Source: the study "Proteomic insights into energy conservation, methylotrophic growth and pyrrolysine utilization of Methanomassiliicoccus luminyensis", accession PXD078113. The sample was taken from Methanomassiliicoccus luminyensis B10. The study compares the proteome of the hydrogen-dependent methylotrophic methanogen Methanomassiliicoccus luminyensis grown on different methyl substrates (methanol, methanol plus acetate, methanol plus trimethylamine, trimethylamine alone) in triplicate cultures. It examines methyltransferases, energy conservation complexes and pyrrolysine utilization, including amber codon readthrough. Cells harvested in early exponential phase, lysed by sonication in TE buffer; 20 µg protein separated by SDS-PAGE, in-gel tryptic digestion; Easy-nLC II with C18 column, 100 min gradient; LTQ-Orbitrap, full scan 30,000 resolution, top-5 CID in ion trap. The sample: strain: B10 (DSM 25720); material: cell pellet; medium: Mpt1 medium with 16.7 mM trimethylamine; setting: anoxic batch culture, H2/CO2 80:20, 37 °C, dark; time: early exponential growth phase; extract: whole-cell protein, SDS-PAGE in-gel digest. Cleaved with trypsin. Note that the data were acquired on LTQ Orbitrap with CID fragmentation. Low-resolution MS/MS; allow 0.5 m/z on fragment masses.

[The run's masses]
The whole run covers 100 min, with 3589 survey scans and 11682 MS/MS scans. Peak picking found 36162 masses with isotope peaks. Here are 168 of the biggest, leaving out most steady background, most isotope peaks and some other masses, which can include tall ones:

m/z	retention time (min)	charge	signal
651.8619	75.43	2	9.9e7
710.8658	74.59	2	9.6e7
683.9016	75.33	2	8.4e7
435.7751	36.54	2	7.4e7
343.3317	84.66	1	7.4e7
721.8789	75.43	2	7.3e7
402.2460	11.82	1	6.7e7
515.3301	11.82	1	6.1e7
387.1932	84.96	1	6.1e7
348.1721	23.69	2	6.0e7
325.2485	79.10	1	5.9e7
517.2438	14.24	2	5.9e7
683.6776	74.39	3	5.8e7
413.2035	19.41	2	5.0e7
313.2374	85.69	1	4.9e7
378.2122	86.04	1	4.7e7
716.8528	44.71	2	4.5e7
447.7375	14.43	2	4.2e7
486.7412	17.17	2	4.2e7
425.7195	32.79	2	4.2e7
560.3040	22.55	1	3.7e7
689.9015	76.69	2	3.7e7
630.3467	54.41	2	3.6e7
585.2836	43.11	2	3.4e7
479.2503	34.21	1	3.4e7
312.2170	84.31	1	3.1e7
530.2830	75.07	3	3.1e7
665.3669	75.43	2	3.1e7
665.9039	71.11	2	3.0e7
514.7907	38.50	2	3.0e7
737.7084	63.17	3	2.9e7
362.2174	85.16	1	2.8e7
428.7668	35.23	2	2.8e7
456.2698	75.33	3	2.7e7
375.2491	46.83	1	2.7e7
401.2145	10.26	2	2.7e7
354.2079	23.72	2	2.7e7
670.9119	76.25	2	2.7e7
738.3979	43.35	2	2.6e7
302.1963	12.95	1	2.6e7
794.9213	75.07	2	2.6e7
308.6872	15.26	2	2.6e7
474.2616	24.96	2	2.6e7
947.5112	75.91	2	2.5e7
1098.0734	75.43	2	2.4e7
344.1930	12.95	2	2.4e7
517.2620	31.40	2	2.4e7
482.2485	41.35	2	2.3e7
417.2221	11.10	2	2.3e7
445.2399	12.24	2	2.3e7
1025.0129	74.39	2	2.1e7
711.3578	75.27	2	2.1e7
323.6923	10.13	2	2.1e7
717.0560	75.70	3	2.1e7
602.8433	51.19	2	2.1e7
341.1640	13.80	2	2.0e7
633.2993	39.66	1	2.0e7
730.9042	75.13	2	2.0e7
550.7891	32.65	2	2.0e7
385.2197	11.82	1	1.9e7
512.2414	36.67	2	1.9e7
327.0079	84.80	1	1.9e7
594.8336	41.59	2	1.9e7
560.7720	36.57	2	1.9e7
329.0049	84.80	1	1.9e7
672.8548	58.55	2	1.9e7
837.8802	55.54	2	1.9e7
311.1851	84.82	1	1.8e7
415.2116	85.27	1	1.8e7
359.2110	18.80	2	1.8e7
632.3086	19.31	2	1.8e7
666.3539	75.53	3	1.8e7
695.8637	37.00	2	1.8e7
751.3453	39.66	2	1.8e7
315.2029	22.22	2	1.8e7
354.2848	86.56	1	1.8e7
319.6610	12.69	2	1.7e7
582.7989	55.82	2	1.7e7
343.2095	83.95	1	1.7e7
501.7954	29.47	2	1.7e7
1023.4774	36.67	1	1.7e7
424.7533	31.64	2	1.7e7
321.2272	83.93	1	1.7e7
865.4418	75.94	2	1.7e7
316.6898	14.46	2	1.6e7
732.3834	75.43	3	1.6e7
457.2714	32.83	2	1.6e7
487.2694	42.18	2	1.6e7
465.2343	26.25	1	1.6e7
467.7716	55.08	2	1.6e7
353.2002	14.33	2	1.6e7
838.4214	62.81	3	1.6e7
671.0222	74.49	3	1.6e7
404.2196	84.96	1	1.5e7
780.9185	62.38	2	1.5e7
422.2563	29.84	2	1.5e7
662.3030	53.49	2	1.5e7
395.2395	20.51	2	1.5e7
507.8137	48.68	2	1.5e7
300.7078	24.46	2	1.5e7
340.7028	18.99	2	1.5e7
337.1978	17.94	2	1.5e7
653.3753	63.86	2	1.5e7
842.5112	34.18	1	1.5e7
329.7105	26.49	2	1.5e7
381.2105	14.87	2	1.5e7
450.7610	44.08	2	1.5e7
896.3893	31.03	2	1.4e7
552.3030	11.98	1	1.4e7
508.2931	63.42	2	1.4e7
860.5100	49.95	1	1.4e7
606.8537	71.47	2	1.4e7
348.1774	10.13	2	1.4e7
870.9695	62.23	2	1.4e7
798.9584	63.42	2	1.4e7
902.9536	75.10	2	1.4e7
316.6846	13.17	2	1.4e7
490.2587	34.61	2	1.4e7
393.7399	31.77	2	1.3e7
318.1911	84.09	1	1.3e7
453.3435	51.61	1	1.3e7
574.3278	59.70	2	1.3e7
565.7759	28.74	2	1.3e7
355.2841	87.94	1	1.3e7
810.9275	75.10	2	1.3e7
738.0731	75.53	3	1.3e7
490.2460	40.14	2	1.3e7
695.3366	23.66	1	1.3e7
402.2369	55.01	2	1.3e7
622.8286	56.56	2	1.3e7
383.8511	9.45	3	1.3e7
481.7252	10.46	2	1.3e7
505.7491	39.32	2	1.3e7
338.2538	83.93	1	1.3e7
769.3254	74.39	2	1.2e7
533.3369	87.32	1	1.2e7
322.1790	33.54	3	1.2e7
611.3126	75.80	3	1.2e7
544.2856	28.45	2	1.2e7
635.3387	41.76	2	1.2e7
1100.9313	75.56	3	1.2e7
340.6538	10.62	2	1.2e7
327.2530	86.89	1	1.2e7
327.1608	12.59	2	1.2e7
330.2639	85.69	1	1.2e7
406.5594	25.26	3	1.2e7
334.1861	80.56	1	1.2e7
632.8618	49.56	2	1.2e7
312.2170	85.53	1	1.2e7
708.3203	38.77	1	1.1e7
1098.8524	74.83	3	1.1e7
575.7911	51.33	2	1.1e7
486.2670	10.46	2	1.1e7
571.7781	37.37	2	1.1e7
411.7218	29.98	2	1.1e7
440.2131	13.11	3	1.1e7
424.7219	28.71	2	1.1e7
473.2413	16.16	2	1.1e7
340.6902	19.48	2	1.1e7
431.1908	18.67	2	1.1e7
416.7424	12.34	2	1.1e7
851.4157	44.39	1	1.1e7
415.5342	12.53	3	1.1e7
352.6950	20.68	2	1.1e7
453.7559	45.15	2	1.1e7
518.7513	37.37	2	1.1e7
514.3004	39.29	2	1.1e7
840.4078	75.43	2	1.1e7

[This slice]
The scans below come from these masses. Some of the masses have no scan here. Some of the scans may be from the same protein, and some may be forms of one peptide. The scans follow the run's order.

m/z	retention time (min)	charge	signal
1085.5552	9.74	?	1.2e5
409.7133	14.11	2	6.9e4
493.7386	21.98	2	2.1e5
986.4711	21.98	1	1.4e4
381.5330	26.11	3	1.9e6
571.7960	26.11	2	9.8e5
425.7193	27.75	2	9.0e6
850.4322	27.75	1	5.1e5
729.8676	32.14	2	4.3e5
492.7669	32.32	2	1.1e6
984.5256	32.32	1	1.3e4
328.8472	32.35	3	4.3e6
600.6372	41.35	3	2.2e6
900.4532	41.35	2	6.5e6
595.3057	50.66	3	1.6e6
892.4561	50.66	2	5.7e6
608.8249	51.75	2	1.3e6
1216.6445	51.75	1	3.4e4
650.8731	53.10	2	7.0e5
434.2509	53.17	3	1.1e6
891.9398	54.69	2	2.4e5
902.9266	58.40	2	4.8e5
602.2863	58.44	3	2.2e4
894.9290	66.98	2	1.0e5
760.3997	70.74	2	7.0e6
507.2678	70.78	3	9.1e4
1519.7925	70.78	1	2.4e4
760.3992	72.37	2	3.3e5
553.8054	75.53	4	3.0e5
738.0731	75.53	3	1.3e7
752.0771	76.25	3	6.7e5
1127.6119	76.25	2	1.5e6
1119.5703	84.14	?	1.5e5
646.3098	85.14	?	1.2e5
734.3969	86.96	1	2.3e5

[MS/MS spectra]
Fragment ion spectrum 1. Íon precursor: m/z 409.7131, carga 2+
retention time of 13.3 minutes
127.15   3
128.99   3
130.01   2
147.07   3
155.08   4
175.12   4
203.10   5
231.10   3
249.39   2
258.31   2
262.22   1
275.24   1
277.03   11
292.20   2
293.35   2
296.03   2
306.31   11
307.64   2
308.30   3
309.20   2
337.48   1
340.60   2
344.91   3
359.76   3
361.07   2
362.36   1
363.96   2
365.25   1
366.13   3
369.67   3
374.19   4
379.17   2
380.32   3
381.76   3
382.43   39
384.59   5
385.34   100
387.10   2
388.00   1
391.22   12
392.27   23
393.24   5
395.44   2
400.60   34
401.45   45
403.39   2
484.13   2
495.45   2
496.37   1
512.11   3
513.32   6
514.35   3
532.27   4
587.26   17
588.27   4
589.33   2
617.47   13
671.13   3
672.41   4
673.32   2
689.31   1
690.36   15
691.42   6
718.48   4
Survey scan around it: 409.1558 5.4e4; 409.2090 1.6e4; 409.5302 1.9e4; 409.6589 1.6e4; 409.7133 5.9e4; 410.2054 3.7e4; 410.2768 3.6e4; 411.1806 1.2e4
Proposed peptides: none found

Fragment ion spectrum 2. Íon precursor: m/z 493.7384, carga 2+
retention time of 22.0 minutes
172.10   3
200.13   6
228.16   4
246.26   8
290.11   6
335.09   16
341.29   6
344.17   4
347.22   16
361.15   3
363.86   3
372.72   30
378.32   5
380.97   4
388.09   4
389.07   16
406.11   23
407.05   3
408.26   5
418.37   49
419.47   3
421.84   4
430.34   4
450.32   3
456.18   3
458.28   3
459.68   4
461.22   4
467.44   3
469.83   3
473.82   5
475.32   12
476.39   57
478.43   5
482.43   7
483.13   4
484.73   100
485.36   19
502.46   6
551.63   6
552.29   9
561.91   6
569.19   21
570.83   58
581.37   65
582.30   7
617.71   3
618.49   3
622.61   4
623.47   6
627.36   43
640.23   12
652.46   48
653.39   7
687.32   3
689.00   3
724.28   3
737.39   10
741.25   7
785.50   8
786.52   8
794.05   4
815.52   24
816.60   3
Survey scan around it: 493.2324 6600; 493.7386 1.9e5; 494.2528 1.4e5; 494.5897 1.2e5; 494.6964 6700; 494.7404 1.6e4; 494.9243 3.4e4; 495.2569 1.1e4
Proposed peptides: {"GNYAYATAR": "firm"}
Marked peaks: [(172.10, "b2+"), (228.16, "y2-H2O+"), (246.26, "y2+"), (335.09, "b3+"), (347.22, "y3+"), (388.09, "b4-H2O+"), (389.07, "b4-NH3+"), (406.11, "b4+"), (407.05, "b4+ isotope"), (418.37, "y4+"), (419.47, "y4+ isotope"), (484.73, "parent-H2O++"), (552.29, "b5-NH3+"), (569.19, "b5+"), (581.37, "y5+"), (582.30, "y5+ isotope"), (640.23, "b6+"), (652.46, "y6+"), (653.39, "y6+ isotope"), (724.28, "b7-NH3+"), (741.25, "b7+"), (815.52, "y7+"), (816.60, "y7+ isotope")]

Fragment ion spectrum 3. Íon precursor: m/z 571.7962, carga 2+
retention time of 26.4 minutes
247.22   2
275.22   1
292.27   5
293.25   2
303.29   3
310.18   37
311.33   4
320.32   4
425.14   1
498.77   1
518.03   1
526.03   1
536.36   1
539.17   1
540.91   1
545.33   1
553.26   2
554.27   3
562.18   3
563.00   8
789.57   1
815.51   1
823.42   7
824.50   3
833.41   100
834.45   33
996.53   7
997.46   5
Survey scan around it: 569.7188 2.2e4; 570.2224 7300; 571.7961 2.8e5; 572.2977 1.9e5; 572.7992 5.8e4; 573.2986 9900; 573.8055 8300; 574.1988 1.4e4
Proposed peptides: {"YRPTVTDYK": "good"}
Marked peaks: [(303.29, "b2-NH3+"), (310.18, "y2+"), (320.32, "b2+"), (563.00, "parent-H2O++"), (823.42, "y7+"), (824.50, "y7+ isotope"), (833.41, "b7+"), (834.45, "b7+ isotope"), (996.53, "b8+"), (997.46, "b8+ isotope")]

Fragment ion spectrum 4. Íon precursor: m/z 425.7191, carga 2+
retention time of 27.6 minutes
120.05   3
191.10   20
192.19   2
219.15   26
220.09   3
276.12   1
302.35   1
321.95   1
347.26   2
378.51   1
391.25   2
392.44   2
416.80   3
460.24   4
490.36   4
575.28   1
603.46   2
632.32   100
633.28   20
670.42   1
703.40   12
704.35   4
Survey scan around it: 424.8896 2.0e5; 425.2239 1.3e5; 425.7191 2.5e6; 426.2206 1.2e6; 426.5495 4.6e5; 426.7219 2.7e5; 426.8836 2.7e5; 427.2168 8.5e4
Proposed peptides: {"FAGDIAEK": "firm"}
Marked peaks: [(191.10, "a2+"), (219.15, "b2+"), (416.80, "parent-H2O++"), (460.24, "y4+"), (632.32, "y6+"), (633.28, "y6+ isotope"), (703.40, "y7+"), (704.35, "b7+")]

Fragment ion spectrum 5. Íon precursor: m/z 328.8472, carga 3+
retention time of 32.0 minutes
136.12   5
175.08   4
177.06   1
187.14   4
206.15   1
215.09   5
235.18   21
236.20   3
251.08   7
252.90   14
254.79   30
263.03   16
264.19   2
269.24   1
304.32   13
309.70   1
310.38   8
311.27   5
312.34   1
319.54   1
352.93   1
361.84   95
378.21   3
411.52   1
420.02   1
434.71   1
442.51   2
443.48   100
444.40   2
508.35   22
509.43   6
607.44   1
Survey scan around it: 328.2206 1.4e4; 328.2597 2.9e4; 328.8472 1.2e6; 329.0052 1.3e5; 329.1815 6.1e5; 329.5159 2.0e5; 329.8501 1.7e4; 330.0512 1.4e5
Proposed peptides: {"VYDVPHVR": "firm"}
Marked peaks: [(136.12, "Y immonium"), (175.08, "y1+"), (235.18, "a2+"), (254.79, "y4++"), (263.03, "b2+"), (304.32, "y5++"), (361.84, "y6++"), (378.21, "b3+"), (443.48, "y7++"), (508.35, "y4+"), (509.43, "y4+ isotope")]

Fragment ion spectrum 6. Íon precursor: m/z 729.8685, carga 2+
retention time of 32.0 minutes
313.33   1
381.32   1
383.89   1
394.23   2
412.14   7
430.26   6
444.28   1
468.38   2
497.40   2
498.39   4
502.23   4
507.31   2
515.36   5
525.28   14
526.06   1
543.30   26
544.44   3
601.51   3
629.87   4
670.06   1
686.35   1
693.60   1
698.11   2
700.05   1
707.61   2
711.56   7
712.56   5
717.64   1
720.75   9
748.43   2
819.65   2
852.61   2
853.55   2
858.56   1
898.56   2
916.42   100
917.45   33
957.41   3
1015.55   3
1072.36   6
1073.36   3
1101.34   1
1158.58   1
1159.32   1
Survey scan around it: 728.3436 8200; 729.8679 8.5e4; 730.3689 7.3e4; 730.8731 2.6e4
Proposed peptides: {"ISGEGVPAM(+15.99)VGSGPGK": "firm"}
Marked peaks: [(502.23, "y6+"), (515.36, "a6+"), (525.28, "b6-H2O+"), (543.30, "b6+"), (544.44, "b6+ isotope"), (629.87, "y14++"), (711.56, "b8+"), (720.75, "parent-H2O++"), (916.42, "y10+"), (917.45, "y10+ isotope"), (957.41, "b10+"), (1015.55, "y11+"), (1158.58, "b13+")]

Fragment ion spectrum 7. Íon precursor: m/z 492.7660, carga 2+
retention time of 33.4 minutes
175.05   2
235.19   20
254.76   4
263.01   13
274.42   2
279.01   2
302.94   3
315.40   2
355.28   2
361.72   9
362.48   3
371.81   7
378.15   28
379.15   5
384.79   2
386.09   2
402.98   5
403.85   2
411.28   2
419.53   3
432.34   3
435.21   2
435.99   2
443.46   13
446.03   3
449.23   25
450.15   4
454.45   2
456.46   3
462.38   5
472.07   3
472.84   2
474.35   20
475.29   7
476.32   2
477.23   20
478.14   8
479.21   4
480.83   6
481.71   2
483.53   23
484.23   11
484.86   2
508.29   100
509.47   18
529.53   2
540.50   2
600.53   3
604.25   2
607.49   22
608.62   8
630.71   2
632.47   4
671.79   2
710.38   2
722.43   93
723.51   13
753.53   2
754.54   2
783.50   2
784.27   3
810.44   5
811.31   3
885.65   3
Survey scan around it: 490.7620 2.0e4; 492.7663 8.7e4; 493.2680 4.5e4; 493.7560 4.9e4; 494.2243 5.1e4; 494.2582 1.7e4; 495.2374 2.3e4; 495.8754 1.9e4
The same neutral mass as scan 5, in a different charge state. The peaks in common include scan 5's b2+, b3+, y1+, y4+, y6++ and y7++.
Proposed peptides: {"VYDVPHVR": "firm"}
Marked peaks: [(175.05, "y1+"), (235.19, "a2+"), (263.01, "b2+"), (361.72, "y6++"), (378.15, "b3+"), (379.15, "b3+ isotope"), (411.28, "y3+"), (443.46, "y7++"), (449.23, "a4+"), (477.23, "b4+"), (478.14, "b4+ isotope"), (483.53, "parent-H2O++"), (508.29, "y4+"), (509.47, "y4+ isotope"), (607.49, "y5+"), (608.62, "y5+ isotope"), (722.43, "y6+"), (723.51, "y6+ isotope"), (810.44, "b7+"), (811.31, "b7+ isotope")]

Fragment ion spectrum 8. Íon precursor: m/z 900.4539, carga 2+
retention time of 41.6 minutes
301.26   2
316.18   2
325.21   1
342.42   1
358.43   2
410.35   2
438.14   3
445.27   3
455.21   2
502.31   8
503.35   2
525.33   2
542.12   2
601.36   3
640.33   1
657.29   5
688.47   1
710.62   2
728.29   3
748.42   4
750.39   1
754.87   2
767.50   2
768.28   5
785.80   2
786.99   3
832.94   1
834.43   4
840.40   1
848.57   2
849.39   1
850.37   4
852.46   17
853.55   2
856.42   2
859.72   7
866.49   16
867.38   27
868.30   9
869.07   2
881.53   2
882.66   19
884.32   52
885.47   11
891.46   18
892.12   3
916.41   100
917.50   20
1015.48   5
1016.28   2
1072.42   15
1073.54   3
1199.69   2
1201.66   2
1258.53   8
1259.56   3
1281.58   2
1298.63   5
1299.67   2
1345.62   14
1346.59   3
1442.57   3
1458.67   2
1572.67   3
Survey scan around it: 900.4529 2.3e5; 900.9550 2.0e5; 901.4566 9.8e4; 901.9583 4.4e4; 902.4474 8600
Relative to scan 6, the neutral mass is about 341.17 Da heavier. Shared peaks include scan 6's y6+, y10+ and y11+. Shifted by that mass: scan 6's b6+ to 884.32 (b9+ here), b10+ to 1298.63 (b13+ here).
Proposed peptides: {"QVNISGEGVPAM(+15.99)VGSGPGK": "firm"}
Marked peaks: [(438.14, "b4-NH3+"), (445.27, "y5+"), (455.21, "b4+"), (502.31, "y6+"), (503.35, "y6+ isotope"), (525.33, "b5-NH3+"), (542.12, "b5+"), (728.29, "b7+"), (748.42, "y8+"), (768.28, "b8-NH3+"), (786.99, "y17++"), (866.49, "b9-H2O+"), (867.38, "b9-NH3+"), (868.30, "b9-NH3+ isotope"), (884.32, "b9+"), (885.47, "b9+ isotope"), (891.46, "parent-H2O++"), (916.41, "y10+"), (917.50, "y10+ isotope"), (1015.48, "y11+"), (1016.28, "y11+ isotope"), (1072.42, "y12+"), (1073.54, "y12+ isotope"), (1199.69, "b12+"), (1258.53, "y14+"), (1259.56, "y14+ isotope"), (1281.58, "b13-NH3+"), (1298.63, "b13+"), (1299.67, "b13+ isotope"), (1345.62, "y15+"), (1346.59, "y15+ isotope"), (1442.57, "b15+"), (1458.67, "y16+"), (1572.67, "y17+")]

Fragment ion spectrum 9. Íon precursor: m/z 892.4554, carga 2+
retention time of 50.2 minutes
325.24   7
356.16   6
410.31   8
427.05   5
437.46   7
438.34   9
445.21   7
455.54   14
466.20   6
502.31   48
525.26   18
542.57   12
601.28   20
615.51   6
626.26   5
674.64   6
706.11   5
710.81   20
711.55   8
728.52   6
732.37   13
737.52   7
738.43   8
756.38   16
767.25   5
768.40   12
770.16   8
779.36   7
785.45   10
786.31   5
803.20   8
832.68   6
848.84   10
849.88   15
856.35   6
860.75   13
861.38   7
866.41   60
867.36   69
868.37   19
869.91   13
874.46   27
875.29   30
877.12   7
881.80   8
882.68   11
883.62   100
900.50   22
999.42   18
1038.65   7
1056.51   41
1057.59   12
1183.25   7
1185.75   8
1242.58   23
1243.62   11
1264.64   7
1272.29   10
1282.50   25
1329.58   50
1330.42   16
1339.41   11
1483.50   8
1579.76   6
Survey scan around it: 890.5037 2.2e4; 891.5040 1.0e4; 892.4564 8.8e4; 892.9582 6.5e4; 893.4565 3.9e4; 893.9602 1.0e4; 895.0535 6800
Relative to scan 8, this peptide measures about 16.00 Da lighter. Shared peaks include scan 8's b7+, y5+ and y6+. Shifted by that mass: scan 8's b13+ to 1282.50, y8+ to 732.37, y10+ to 900.50, y11+ to 999.42, y12+ to 1056.51.
Proposed peptides: {"QVNISGEGVPAMVGSGPGK": "firm"}
Marked peaks: [(325.24, "b3-NH3+"), (438.34, "b4-NH3+"), (445.21, "y5+"), (502.31, "y6+"), (525.26, "b5-NH3+"), (601.28, "y7+"), (728.52, "b7+"), (732.37, "y8+"), (767.25, "b8-H2O+"), (768.40, "b8-NH3+"), (785.45, "b8+"), (803.20, "y9+"), (856.35, "a9+"), (866.41, "b9-H2O+"), (867.36, "b9-NH3+"), (868.37, "b9-NH3+ isotope"), (883.62, "parent-H2O++"), (900.50, "y10+"), (999.42, "y11+"), (1038.65, "y12-H2O+"), (1056.51, "y12+"), (1057.59, "y12+ isotope"), (1185.75, "y13+"), (1242.58, "y14+"), (1243.62, "y14+ isotope"), (1264.64, "b13-H2O+"), (1282.50, "b13+"), (1329.58, "y15+"), (1330.42, "y15+ isotope"), (1339.41, "b14+"), (1483.50, "b16+")]

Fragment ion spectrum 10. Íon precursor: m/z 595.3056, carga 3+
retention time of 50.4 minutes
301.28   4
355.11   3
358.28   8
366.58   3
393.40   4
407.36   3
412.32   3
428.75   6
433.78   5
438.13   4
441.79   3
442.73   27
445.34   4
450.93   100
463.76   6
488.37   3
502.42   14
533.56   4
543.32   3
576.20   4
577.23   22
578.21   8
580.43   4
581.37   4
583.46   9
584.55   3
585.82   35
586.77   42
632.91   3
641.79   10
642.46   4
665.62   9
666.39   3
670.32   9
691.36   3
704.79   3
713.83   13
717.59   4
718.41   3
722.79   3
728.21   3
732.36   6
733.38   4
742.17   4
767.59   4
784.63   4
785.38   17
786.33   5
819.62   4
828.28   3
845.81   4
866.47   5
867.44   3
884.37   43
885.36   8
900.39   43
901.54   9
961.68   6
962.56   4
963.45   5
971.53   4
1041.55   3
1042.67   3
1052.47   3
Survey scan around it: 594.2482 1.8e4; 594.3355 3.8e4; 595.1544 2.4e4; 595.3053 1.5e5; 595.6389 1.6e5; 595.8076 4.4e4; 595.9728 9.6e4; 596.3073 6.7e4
Same neutral mass as scan 9, at another charge and at about the same time. The peaks in common include scan 9's b7+, b8+, y5+, y6+, y8+ and y10+.
Proposed peptides: {"QVNISGEGVPAMVGSGPGK": "firm"}
Marked peaks: [(358.28, "y4+"), (442.73, "b9++"), (445.34, "y5+"), (450.93, "y10++"), (502.42, "y6+"), (583.46, "b12-H2O++ or y7-H2O+"), (641.79, "b13++"), (665.62, "y15++"), (670.32, "b14++"), (713.83, "b15++"), (728.21, "b7+"), (732.36, "y8+"), (785.38, "b8+"), (786.33, "b8+ isotope"), (884.37, "b9+"), (885.36, "b9+ isotope"), (900.39, "y10+"), (901.54, "y10+ isotope"), (1052.47, "b11+")]

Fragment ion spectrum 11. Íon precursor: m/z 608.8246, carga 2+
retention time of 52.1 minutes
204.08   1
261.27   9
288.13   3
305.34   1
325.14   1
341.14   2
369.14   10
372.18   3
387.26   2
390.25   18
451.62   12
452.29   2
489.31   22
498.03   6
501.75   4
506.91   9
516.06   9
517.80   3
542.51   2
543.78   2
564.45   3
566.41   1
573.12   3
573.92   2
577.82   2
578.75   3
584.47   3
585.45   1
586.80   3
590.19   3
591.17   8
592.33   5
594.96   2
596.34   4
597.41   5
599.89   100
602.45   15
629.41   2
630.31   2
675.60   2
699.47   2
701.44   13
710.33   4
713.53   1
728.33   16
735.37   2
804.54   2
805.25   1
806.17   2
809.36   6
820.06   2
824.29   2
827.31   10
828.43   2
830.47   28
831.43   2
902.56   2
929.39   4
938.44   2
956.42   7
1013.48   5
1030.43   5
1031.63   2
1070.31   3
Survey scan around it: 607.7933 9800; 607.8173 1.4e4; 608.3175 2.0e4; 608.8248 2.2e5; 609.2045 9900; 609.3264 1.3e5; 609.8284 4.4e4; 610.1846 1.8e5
Proposed peptides: {"ADTVEVLVEGGK": "firm"}
Marked peaks: [(261.27, "y3+"), (288.13, "b3+"), (369.14, "b4-H2O+"), (372.18, "y4-H2O+"), (387.26, "b4+"), (390.25, "y4+"), (489.31, "y5+"), (506.91, "y10-H2O++"), (516.06, "b5+ or y10++"), (597.41, "b6-H2O+"), (599.89, "parent-H2O++"), (602.45, "y6+"), (701.44, "y7+"), (710.33, "b7-H2O+"), (728.33, "b7+"), (809.36, "b8-H2O+"), (827.31, "b8+"), (828.43, "b8+ isotope"), (830.47, "y8+"), (831.43, "y8+ isotope"), (929.39, "y9+"), (938.44, "b9-H2O+"), (956.42, "b9+"), (1030.43, "y10+"), (1031.63, "y10+ isotope")]

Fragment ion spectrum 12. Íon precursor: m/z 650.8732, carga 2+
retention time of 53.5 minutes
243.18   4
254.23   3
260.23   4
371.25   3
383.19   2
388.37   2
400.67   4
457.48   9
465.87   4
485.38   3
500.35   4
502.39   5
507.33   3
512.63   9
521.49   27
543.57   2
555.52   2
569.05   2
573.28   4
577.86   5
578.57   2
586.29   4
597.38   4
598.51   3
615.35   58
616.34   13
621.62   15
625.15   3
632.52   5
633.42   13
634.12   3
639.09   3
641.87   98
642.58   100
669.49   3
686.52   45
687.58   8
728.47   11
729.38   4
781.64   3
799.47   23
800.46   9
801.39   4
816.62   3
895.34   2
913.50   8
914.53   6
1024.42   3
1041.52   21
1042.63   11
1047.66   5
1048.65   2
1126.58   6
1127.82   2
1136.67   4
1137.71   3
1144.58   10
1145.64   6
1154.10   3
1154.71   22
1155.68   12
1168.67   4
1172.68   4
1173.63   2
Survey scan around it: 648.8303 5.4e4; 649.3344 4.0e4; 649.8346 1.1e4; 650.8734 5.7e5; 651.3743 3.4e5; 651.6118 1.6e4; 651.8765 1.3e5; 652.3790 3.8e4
Proposed peptides: {"RPFVDIANQLK": "firm"}
Marked peaks: [(243.18, "y2-NH3+"), (254.23, "b2+"), (260.23, "y2+"), (371.25, "y3-NH3+"), (383.19, "b3-H2O+"), (388.37, "y3+"), (457.48, "b8++"), (485.38, "y4-NH3+"), (500.35, "b4+"), (502.39, "y4+"), (521.49, "b9++"), (573.28, "y5+"), (597.38, "b5-H2O+"), (615.35, "b5+"), (616.34, "b5+ isotope"), (641.87, "parent-H2O++"), (669.49, "y6-NH3+"), (686.52, "y6+"), (687.58, "y6+ isotope"), (728.47, "b6+"), (729.38, "b6+ isotope"), (799.47, "b7+"), (800.46, "b7+ isotope"), (913.50, "b8+"), (914.53, "b8+ isotope"), (1041.52, "b9+"), (1042.63, "b9+ isotope"), (1047.66, "y9+"), (1048.65, "y9+ isotope"), (1136.67, "b10-H2O+"), (1144.58, "y10+"), (1145.64, "y10+ isotope"), (1154.71, "b10+"), (1155.68, "b10+ isotope")]

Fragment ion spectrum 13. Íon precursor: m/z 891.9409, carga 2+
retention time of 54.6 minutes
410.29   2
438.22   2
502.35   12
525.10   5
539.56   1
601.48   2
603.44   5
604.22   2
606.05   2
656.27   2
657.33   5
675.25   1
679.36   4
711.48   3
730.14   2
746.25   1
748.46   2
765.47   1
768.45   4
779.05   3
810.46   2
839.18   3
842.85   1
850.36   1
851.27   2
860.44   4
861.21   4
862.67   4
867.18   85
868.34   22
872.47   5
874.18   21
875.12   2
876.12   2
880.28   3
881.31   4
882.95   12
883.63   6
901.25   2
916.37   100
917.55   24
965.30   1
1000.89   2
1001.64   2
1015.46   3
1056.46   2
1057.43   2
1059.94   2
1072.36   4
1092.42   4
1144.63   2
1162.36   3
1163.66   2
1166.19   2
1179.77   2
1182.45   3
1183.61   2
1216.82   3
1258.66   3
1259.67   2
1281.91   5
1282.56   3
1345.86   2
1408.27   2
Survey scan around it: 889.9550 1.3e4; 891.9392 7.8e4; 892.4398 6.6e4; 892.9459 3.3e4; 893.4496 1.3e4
Compared with scan 8, the neutral mass is about 17.03 Da lighter. Recurring here: scan 8's y6+, y10+, y11+, y12+ and y14+. Moved by the same mass: scan 8's b5+ to 525.10, b9+ to 867.18, b12+ to 1182.45.
Proposed peptides: {"(-17.03)-QVNISGEGVPAM(+15.99)VGSGPGK": "firm"}
Marked peaks: [(502.35, "y6+"), (525.10, "b5+"), (768.45, "b8+"), (867.18, "b9+"), (868.34, "b9+ isotope"), (882.95, "parent-H2O++"), (916.37, "y10+"), (917.55, "y10+ isotope"), (1015.46, "y11+"), (1072.36, "y12+"), (1182.45, "b12+"), (1258.66, "y14+"), (1259.67, "y14+ isotope")]

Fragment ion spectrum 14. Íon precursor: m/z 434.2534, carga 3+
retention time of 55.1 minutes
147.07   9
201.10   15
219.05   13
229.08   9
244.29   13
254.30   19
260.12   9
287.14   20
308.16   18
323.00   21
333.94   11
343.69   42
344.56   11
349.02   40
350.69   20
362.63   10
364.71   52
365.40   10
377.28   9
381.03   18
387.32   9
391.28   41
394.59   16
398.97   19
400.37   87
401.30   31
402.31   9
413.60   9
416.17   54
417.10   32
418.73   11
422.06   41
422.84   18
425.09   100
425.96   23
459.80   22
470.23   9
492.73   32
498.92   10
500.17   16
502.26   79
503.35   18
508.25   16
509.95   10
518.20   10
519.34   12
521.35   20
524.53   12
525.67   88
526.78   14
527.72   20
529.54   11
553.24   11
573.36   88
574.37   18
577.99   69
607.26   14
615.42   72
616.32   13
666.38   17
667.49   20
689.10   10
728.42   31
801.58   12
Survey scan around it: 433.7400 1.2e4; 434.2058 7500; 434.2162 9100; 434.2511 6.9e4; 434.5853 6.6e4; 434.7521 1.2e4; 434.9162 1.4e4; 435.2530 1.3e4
Same neutral mass as scan 12, at another charge, but 2 min later. Shared peaks include that scan's b2+, b5+, b6+, b9++, y2+, y4+ and y5+.
Proposed peptides: {"RPFVDIANQLK": "good"}
Marked peaks: [(147.07, "y1+"), (201.10, "b3++"), (254.30, "b2+"), (260.12, "y2+"), (287.14, "y5++"), (308.16, "b5++"), (343.69, "y6++"), (364.71, "b6++"), (400.37, "b7++"), (502.26, "y4+"), (503.35, "y4+ isotope"), (521.35, "b9++"), (524.53, "y9++"), (573.36, "y5+"), (574.37, "y5+ isotope"), (577.99, "b10++"), (615.42, "b5+"), (616.32, "b5+ isotope"), (728.42, "b6+"), (801.58, "y7+")]

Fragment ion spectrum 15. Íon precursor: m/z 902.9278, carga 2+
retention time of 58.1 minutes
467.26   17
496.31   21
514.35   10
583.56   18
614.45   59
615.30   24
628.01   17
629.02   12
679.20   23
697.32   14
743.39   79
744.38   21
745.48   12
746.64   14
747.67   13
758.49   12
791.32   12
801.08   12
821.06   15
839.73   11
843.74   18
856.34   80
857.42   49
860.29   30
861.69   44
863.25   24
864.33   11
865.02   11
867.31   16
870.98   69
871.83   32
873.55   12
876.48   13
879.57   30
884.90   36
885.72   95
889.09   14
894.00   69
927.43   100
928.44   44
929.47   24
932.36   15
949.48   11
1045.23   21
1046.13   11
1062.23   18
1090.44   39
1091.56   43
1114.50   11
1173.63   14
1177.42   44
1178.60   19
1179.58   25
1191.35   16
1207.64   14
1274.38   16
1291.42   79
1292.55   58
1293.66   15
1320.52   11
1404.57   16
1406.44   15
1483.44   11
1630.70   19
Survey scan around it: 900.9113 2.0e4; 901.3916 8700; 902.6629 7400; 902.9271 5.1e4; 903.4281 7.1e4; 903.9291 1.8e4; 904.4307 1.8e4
Proposed peptides: {"LGTEINSYALEM(+15.99)YER": "firm"}
Marked peaks: [(467.26, "y3+"), (496.31, "b5-H2O+"), (514.35, "b5+"), (614.45, "y4+"), (615.30, "y4+ isotope"), (697.32, "b7-H2O+"), (743.39, "y5+"), (744.38, "y5+ isotope"), (856.34, "y6+"), (857.42, "y6+ isotope"), (860.29, "b8-H2O+"), (894.00, "parent-H2O++"), (927.43, "y7+"), (928.44, "y7+ isotope"), (932.36, "b9-NH3+"), (949.48, "b9+"), (1090.44, "y8+"), (1173.63, "b11-H2O+"), (1177.42, "y9+"), (1178.60, "y9+ isotope"), (1291.42, "y10+"), (1292.55, "y10+ isotope"), (1320.52, "b12-H2O+"), (1404.57, "y11+"), (1630.70, "b14+")]

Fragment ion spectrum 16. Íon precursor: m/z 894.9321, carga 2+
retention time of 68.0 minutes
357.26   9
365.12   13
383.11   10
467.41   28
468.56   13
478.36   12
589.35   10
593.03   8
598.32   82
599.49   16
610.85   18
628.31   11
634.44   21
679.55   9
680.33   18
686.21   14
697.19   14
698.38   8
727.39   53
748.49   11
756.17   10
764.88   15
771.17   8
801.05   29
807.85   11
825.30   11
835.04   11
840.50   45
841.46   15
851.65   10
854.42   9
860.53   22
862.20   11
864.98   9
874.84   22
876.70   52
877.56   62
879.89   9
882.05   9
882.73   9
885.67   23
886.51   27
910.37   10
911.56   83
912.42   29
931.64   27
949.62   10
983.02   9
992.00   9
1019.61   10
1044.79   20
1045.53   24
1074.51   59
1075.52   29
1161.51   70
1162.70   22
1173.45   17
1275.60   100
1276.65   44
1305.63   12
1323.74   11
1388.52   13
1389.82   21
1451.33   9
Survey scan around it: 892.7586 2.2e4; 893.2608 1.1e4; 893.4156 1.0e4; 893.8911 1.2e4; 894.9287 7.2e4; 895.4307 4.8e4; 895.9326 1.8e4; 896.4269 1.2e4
Against scan 15, the neutral mass is about 15.99 Da lighter. The peaks in common include that scan's b9+ and y3+. Moved by the same mass: scan 15's y4+ to 598.32, y5+ to 727.39, y6+ to 840.50, y7+ to 911.56, y8+ to 1074.51.
Proposed peptides: {"LGTEINSYALEMYER": "firm"}
Marked peaks: [(467.41, "y3+"), (598.32, "y4+"), (599.49, "y4+ isotope"), (628.31, "b6+"), (727.39, "y5+"), (840.50, "y6+"), (841.46, "y6+ isotope"), (860.53, "b8-H2O+"), (911.56, "y7+"), (912.42, "y7+ isotope"), (949.62, "b9+"), (1045.53, "b10-NH3+"), (1074.51, "y8+"), (1075.52, "y8+ isotope"), (1161.51, "y9+"), (1162.70, "y9+ isotope"), (1275.60, "y10+"), (1276.65, "y10+ isotope"), (1305.63, "b12-NH3+")]

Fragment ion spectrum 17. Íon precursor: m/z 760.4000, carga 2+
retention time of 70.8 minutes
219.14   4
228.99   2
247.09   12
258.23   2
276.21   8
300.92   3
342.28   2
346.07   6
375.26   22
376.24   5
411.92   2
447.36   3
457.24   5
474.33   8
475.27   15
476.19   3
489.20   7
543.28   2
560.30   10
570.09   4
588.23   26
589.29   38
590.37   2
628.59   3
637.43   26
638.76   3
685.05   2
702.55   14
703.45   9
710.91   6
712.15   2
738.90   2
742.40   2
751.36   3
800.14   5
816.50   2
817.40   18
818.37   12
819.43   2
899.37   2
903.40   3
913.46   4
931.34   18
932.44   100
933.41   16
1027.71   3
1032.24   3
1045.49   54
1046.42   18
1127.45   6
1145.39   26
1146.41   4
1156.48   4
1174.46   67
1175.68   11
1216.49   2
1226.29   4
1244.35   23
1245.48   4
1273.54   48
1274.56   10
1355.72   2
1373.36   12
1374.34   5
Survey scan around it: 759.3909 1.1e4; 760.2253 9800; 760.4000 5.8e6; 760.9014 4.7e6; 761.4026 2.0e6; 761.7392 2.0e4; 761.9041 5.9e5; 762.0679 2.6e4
Proposed peptides: {"VFVEIDDIDVVEK": "firm"}
Marked peaks: [(219.14, "a2+"), (247.09, "b2+"), (258.23, "y2-H2O+"), (276.21, "y2+"), (346.07, "b3+"), (375.26, "y3+"), (376.24, "y3+ isotope"), (447.36, "a4+"), (474.33, "y4+"), (475.27, "b4+"), (476.19, "b4+ isotope"), (560.30, "a5+"), (570.09, "b5-H2O+"), (588.23, "b5+"), (589.29, "y5+"), (590.37, "y5+ isotope"), (637.43, "y11++"), (702.55, "y6+"), (710.91, "y12++"), (751.36, "parent-H2O++"), (817.40, "y7+"), (903.40, "a8+"), (913.46, "b8-H2O+"), (931.34, "b8+"), (932.44, "y8+"), (933.41, "y8+ isotope"), (1045.49, "y9+"), (1127.45, "b10-H2O+"), (1145.39, "b10+"), (1146.41, "b10+ isotope"), (1156.48, "y10-H2O+"), (1174.46, "y10+"), (1273.54, "y11+"), (1274.56, "y11+ isotope"), (1355.72, "b12-H2O+")]

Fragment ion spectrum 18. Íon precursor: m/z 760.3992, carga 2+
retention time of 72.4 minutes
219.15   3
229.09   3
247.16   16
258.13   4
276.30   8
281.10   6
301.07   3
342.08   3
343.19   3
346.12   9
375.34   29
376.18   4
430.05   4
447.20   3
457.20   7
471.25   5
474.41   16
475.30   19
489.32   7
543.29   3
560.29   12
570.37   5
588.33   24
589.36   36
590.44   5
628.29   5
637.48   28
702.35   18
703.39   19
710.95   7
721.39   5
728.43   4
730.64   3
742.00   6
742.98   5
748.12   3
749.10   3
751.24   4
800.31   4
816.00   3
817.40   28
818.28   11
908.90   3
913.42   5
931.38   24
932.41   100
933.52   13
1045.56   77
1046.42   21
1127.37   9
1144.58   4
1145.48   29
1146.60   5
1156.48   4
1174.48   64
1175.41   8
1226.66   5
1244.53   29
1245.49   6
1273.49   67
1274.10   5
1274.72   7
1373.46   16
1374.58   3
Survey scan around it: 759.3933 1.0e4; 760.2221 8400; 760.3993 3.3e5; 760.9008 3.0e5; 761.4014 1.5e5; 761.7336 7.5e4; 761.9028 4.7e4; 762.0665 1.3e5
Same precursor as scan 17, but 2 min later. Recurring here: that scan's y6+, y7+, y8+, y9+, y10+, y11+, y11++ and y12++.
Proposed peptides: {"VFVEIDDIDVVEK": "firm"}
Marked peaks: [(219.15, "a2+"), (229.09, "b2-H2O+"), (247.16, "b2+"), (258.13, "y2-H2O+"), (276.30, "y2+"), (346.12, "b3+"), (375.34, "y3+"), (376.18, "y3+ isotope"), (447.20, "a4+"), (474.41, "y4+"), (475.30, "b4+"), (560.29, "a5+"), (570.37, "b5-H2O+"), (588.33, "b5+"), (589.36, "y5+"), (590.44, "y5+ isotope"), (637.48, "y11++"), (702.35, "y6+"), (703.39, "b6+"), (710.95, "y12++"), (817.40, "y7+"), (913.42, "b8-H2O+"), (931.38, "b8+"), (932.41, "y8+"), (933.52, "y8+ isotope"), (1045.56, "y9+"), (1127.37, "b10-H2O+"), (1145.48, "b10+"), (1146.60, "b10+ isotope"), (1156.48, "y10-H2O+"), (1174.48, "y10+"), (1175.41, "y10+ isotope"), (1226.66, "b11-H2O+"), (1244.53, "b11+"), (1245.49, "b11+ isotope"), (1273.49, "y11+"), (1373.46, "b12+"), (1374.58, "b12+ isotope")]

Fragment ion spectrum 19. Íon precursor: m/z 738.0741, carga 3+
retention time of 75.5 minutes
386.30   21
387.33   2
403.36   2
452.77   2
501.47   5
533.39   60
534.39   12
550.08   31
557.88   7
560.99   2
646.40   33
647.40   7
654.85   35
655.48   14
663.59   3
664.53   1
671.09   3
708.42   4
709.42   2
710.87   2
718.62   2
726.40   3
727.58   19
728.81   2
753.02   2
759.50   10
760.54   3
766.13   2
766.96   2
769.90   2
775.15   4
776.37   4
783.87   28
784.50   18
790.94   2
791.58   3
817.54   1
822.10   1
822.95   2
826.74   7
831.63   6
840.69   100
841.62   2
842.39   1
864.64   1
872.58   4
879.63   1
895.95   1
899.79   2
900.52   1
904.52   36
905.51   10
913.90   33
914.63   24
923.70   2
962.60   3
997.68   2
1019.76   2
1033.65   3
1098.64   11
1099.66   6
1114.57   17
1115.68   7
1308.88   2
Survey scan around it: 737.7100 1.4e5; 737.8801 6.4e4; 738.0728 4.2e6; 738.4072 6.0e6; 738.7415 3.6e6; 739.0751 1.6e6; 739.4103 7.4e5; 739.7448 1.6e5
Proposed peptides: {"STDKFEPVPLPEILIFPNR": "firm"}
Marked peaks: [(386.30, "y3+"), (387.33, "y3+ isotope"), (403.36, "b7++"), (533.39, "y4+"), (534.39, "y4+ isotope"), (550.08, "y9++"), (557.88, "b10++"), (646.40, "y5+"), (647.40, "y5+ isotope"), (654.85, "y11++"), (671.09, "b12++"), (708.42, "b6+"), (709.42, "b6+ isotope"), (727.58, "b13++"), (753.02, "y13++"), (759.50, "y6+"), (760.54, "y6+ isotope"), (775.15, "b14-H2O++"), (783.87, "b14++"), (831.63, "b15-H2O++"), (840.69, "b15++"), (872.58, "y7+"), (904.52, "b8+"), (905.51, "b8+ isotope"), (913.90, "b16++"), (962.60, "b17++"), (1019.76, "b18++"), (1098.64, "y9+"), (1099.66, "y9+ isotope"), (1114.57, "b10+"), (1115.68, "b10+ isotope"), (1308.88, "y11+")]

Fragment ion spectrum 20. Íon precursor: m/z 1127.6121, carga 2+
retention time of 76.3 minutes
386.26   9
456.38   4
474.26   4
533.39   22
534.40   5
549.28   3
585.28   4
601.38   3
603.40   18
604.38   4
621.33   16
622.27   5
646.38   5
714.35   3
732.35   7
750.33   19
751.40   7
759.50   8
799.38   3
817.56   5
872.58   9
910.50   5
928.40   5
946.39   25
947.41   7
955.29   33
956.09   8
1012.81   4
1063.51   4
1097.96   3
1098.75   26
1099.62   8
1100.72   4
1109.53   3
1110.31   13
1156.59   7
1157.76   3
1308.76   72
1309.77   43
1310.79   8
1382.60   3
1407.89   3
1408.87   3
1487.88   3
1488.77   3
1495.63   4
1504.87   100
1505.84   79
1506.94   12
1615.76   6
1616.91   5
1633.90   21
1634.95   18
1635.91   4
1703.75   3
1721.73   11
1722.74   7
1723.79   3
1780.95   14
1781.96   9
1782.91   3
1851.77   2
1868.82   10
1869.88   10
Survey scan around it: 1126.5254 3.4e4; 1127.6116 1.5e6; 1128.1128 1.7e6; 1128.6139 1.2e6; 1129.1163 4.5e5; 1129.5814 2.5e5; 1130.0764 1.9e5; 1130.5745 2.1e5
Against scan 19, the neutral mass is about 42.01 Da heavier. Shared peaks include that scan's y3+, y4+, y5+, y6+, y7+, y9+ and y11+. Shifted by that mass: that scan's b6+ to 750.33, b8+ to 946.39, b10+ to 1156.59.
Proposed peptides: {"(+42.01)-STDKFEPVPLPEILIFPNR": "firm"}
Marked peaks: [(386.26, "y3+"), (474.26, "b4+"), (533.39, "y4+"), (534.40, "y4+ isotope"), (603.40, "b5-H2O+"), (621.33, "b5+"), (622.27, "b5+ isotope"), (646.38, "y5+"), (732.35, "b6-H2O+"), (750.33, "b6+"), (751.40, "b6+ isotope"), (759.50, "y6+"), (817.56, "y14++"), (872.58, "y7+"), (928.40, "b8-H2O+"), (946.39, "b8+"), (947.41, "b8+ isotope"), (955.29, "y16++"), (1012.81, "y17++"), (1098.75, "y9+"), (1099.62, "y9+ isotope"), (1156.59, "b10+"), (1157.76, "b10+ isotope"), (1308.76, "y11+"), (1309.77, "y11+ isotope"), (1382.60, "b12+"), (1407.89, "y12+"), (1408.87, "y12+ isotope"), (1487.88, "y13-NH3+"), (1488.77, "y13-NH3+ isotope"), (1495.63, "b13+"), (1504.87, "y13+"), (1505.84, "y13+ isotope"), (1633.90, "y14+"), (1634.95, "y14+ isotope"), (1780.95, "y15+"), (1781.96, "y15+ isotope"), (1868.82, "b16+"), (1869.88, "b16+ isotope")]

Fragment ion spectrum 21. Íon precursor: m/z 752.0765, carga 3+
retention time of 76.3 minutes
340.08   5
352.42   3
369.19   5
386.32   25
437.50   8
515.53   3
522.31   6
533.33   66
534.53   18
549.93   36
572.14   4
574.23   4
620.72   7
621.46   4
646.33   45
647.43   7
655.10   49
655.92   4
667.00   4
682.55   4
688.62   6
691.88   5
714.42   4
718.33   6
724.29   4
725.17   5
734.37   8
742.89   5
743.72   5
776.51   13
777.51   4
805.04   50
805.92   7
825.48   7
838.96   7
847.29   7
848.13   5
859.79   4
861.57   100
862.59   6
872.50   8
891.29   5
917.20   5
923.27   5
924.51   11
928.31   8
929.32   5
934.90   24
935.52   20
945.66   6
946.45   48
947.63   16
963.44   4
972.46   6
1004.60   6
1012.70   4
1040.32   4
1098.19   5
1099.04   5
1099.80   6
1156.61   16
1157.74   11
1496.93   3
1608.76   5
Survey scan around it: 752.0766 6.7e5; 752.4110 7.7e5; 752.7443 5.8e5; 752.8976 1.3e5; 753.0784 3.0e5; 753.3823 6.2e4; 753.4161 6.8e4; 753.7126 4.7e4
The same neutral mass as scan 20, in a different charge state and at about the same time. The peaks in common include scan 20's b8+, b10+, y3+, y4+, y5+, y7+ and y17++.
Proposed peptides: {"(+42.01)-STDKFEPVPLPEILIFPNR": "good", "STDK(+42.01)FEPVPLPEILIFPNR": "speculative"}
Same sequence; the site is what is uncertain.
Marked peaks, taking the likeliest candidate: [(369.19, "y3-NH3+"), (386.32, "y3+"), (522.31, "b9++"), (533.33, "y4+"), (549.93, "y9++"), (646.33, "y5+"), (647.43, "y5+ isotope"), (655.10, "y11++"), (691.88, "b12++"), (805.04, "b14++"), (847.29, "b7+"), (861.57, "b15++"), (872.50, "y7+"), (934.90, "b16++"), (946.45, "b8+"), (947.63, "b8+ isotope"), (1012.70, "y17++"), (1156.61, "b10+"), (1157.74, "b10+ isotope"), (1608.76, "b14+")]

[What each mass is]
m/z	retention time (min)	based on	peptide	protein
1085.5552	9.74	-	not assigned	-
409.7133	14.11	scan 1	not assigned	-
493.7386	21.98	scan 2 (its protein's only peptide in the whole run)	GNYAYATAR	atpC (rests on one peptide)
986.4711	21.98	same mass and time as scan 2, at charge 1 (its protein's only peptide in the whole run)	GNYAYATAR	atpC (rests on one peptide)
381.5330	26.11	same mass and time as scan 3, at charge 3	YRPTVTDYK	mcrD
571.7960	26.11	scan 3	YRPTVTDYK	mcrD
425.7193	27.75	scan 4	FAGDIAEK	ArsR family transcriptional regulator (U5Q2F1)
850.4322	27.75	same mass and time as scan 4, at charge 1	FAGDIAEK	ArsR family transcriptional regulator (U5Q2F1)
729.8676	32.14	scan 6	ISGEGVPAM(+15.99)VGSGPGK	mcrD
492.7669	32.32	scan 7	VYDVPHVR	mcrD
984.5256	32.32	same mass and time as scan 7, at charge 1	VYDVPHVR	mcrD
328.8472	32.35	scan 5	VYDVPHVR	mcrD
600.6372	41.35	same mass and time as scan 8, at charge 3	QVNISGEGVPAM(+15.99)VGSGPGK	mcrD
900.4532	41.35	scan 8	QVNISGEGVPAM(+15.99)VGSGPGK	mcrD
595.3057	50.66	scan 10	QVNISGEGVPAMVGSGPGK	mcrD
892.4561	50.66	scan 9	QVNISGEGVPAMVGSGPGK	mcrD
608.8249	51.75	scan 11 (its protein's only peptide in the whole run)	ADTVEVLVEGGK	rpl11p (rests on one peptide)
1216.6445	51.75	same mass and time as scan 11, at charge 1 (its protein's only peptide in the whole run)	ADTVEVLVEGGK	rpl11p (rests on one peptide)
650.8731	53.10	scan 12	RPFVDIANQLK	Transcription regulator (R9T441)
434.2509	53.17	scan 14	RPFVDIANQLK	Transcription regulator (R9T441)
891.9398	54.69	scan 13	(-17.03)-QVNISGEGVPAM(+15.99)VGSGPGK	mcrD
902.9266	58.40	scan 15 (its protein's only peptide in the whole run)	LGTEINSYALEM(+15.99)YER	mcrA (rests on one peptide)
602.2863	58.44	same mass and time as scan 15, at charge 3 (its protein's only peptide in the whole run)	LGTEINSYALEM(+15.99)YER	mcrA (rests on one peptide)
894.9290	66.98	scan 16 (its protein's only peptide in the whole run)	LGTEINSYALEMYER	mcrA (rests on one peptide)
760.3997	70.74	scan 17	VFVEIDDIDVVEK	mcrD
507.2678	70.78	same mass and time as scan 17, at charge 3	VFVEIDDIDVVEK	mcrD
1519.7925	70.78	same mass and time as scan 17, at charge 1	VFVEIDDIDVVEK	mcrD
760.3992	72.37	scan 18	VFVEIDDIDVVEK	mcrD
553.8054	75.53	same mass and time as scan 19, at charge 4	STDKFEPVPLPEILIFPNR	mcrD
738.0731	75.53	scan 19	STDKFEPVPLPEILIFPNR	mcrD
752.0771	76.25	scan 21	(+42.01)-STDKFEPVPLPEILIFPNR (site uncertain)	mcrD
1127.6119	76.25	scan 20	(+42.01)-STDKFEPVPLPEILIFPNR	mcrD
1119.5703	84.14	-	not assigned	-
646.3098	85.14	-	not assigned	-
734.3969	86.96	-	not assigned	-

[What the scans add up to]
- Scans 3, 5, 6, 7, 8, 9, 10, 13, 17, 18, 19, 20 and 21: 6 peptides of McrD (methyl-coenzyme M reductase operon protein D) (mcrD, A0AAT8XUI9, Methanomassiliicoccus luminyensis). These scans cover residues 2-20, 34-60, 88-100 and 127-135 of its 139 residues.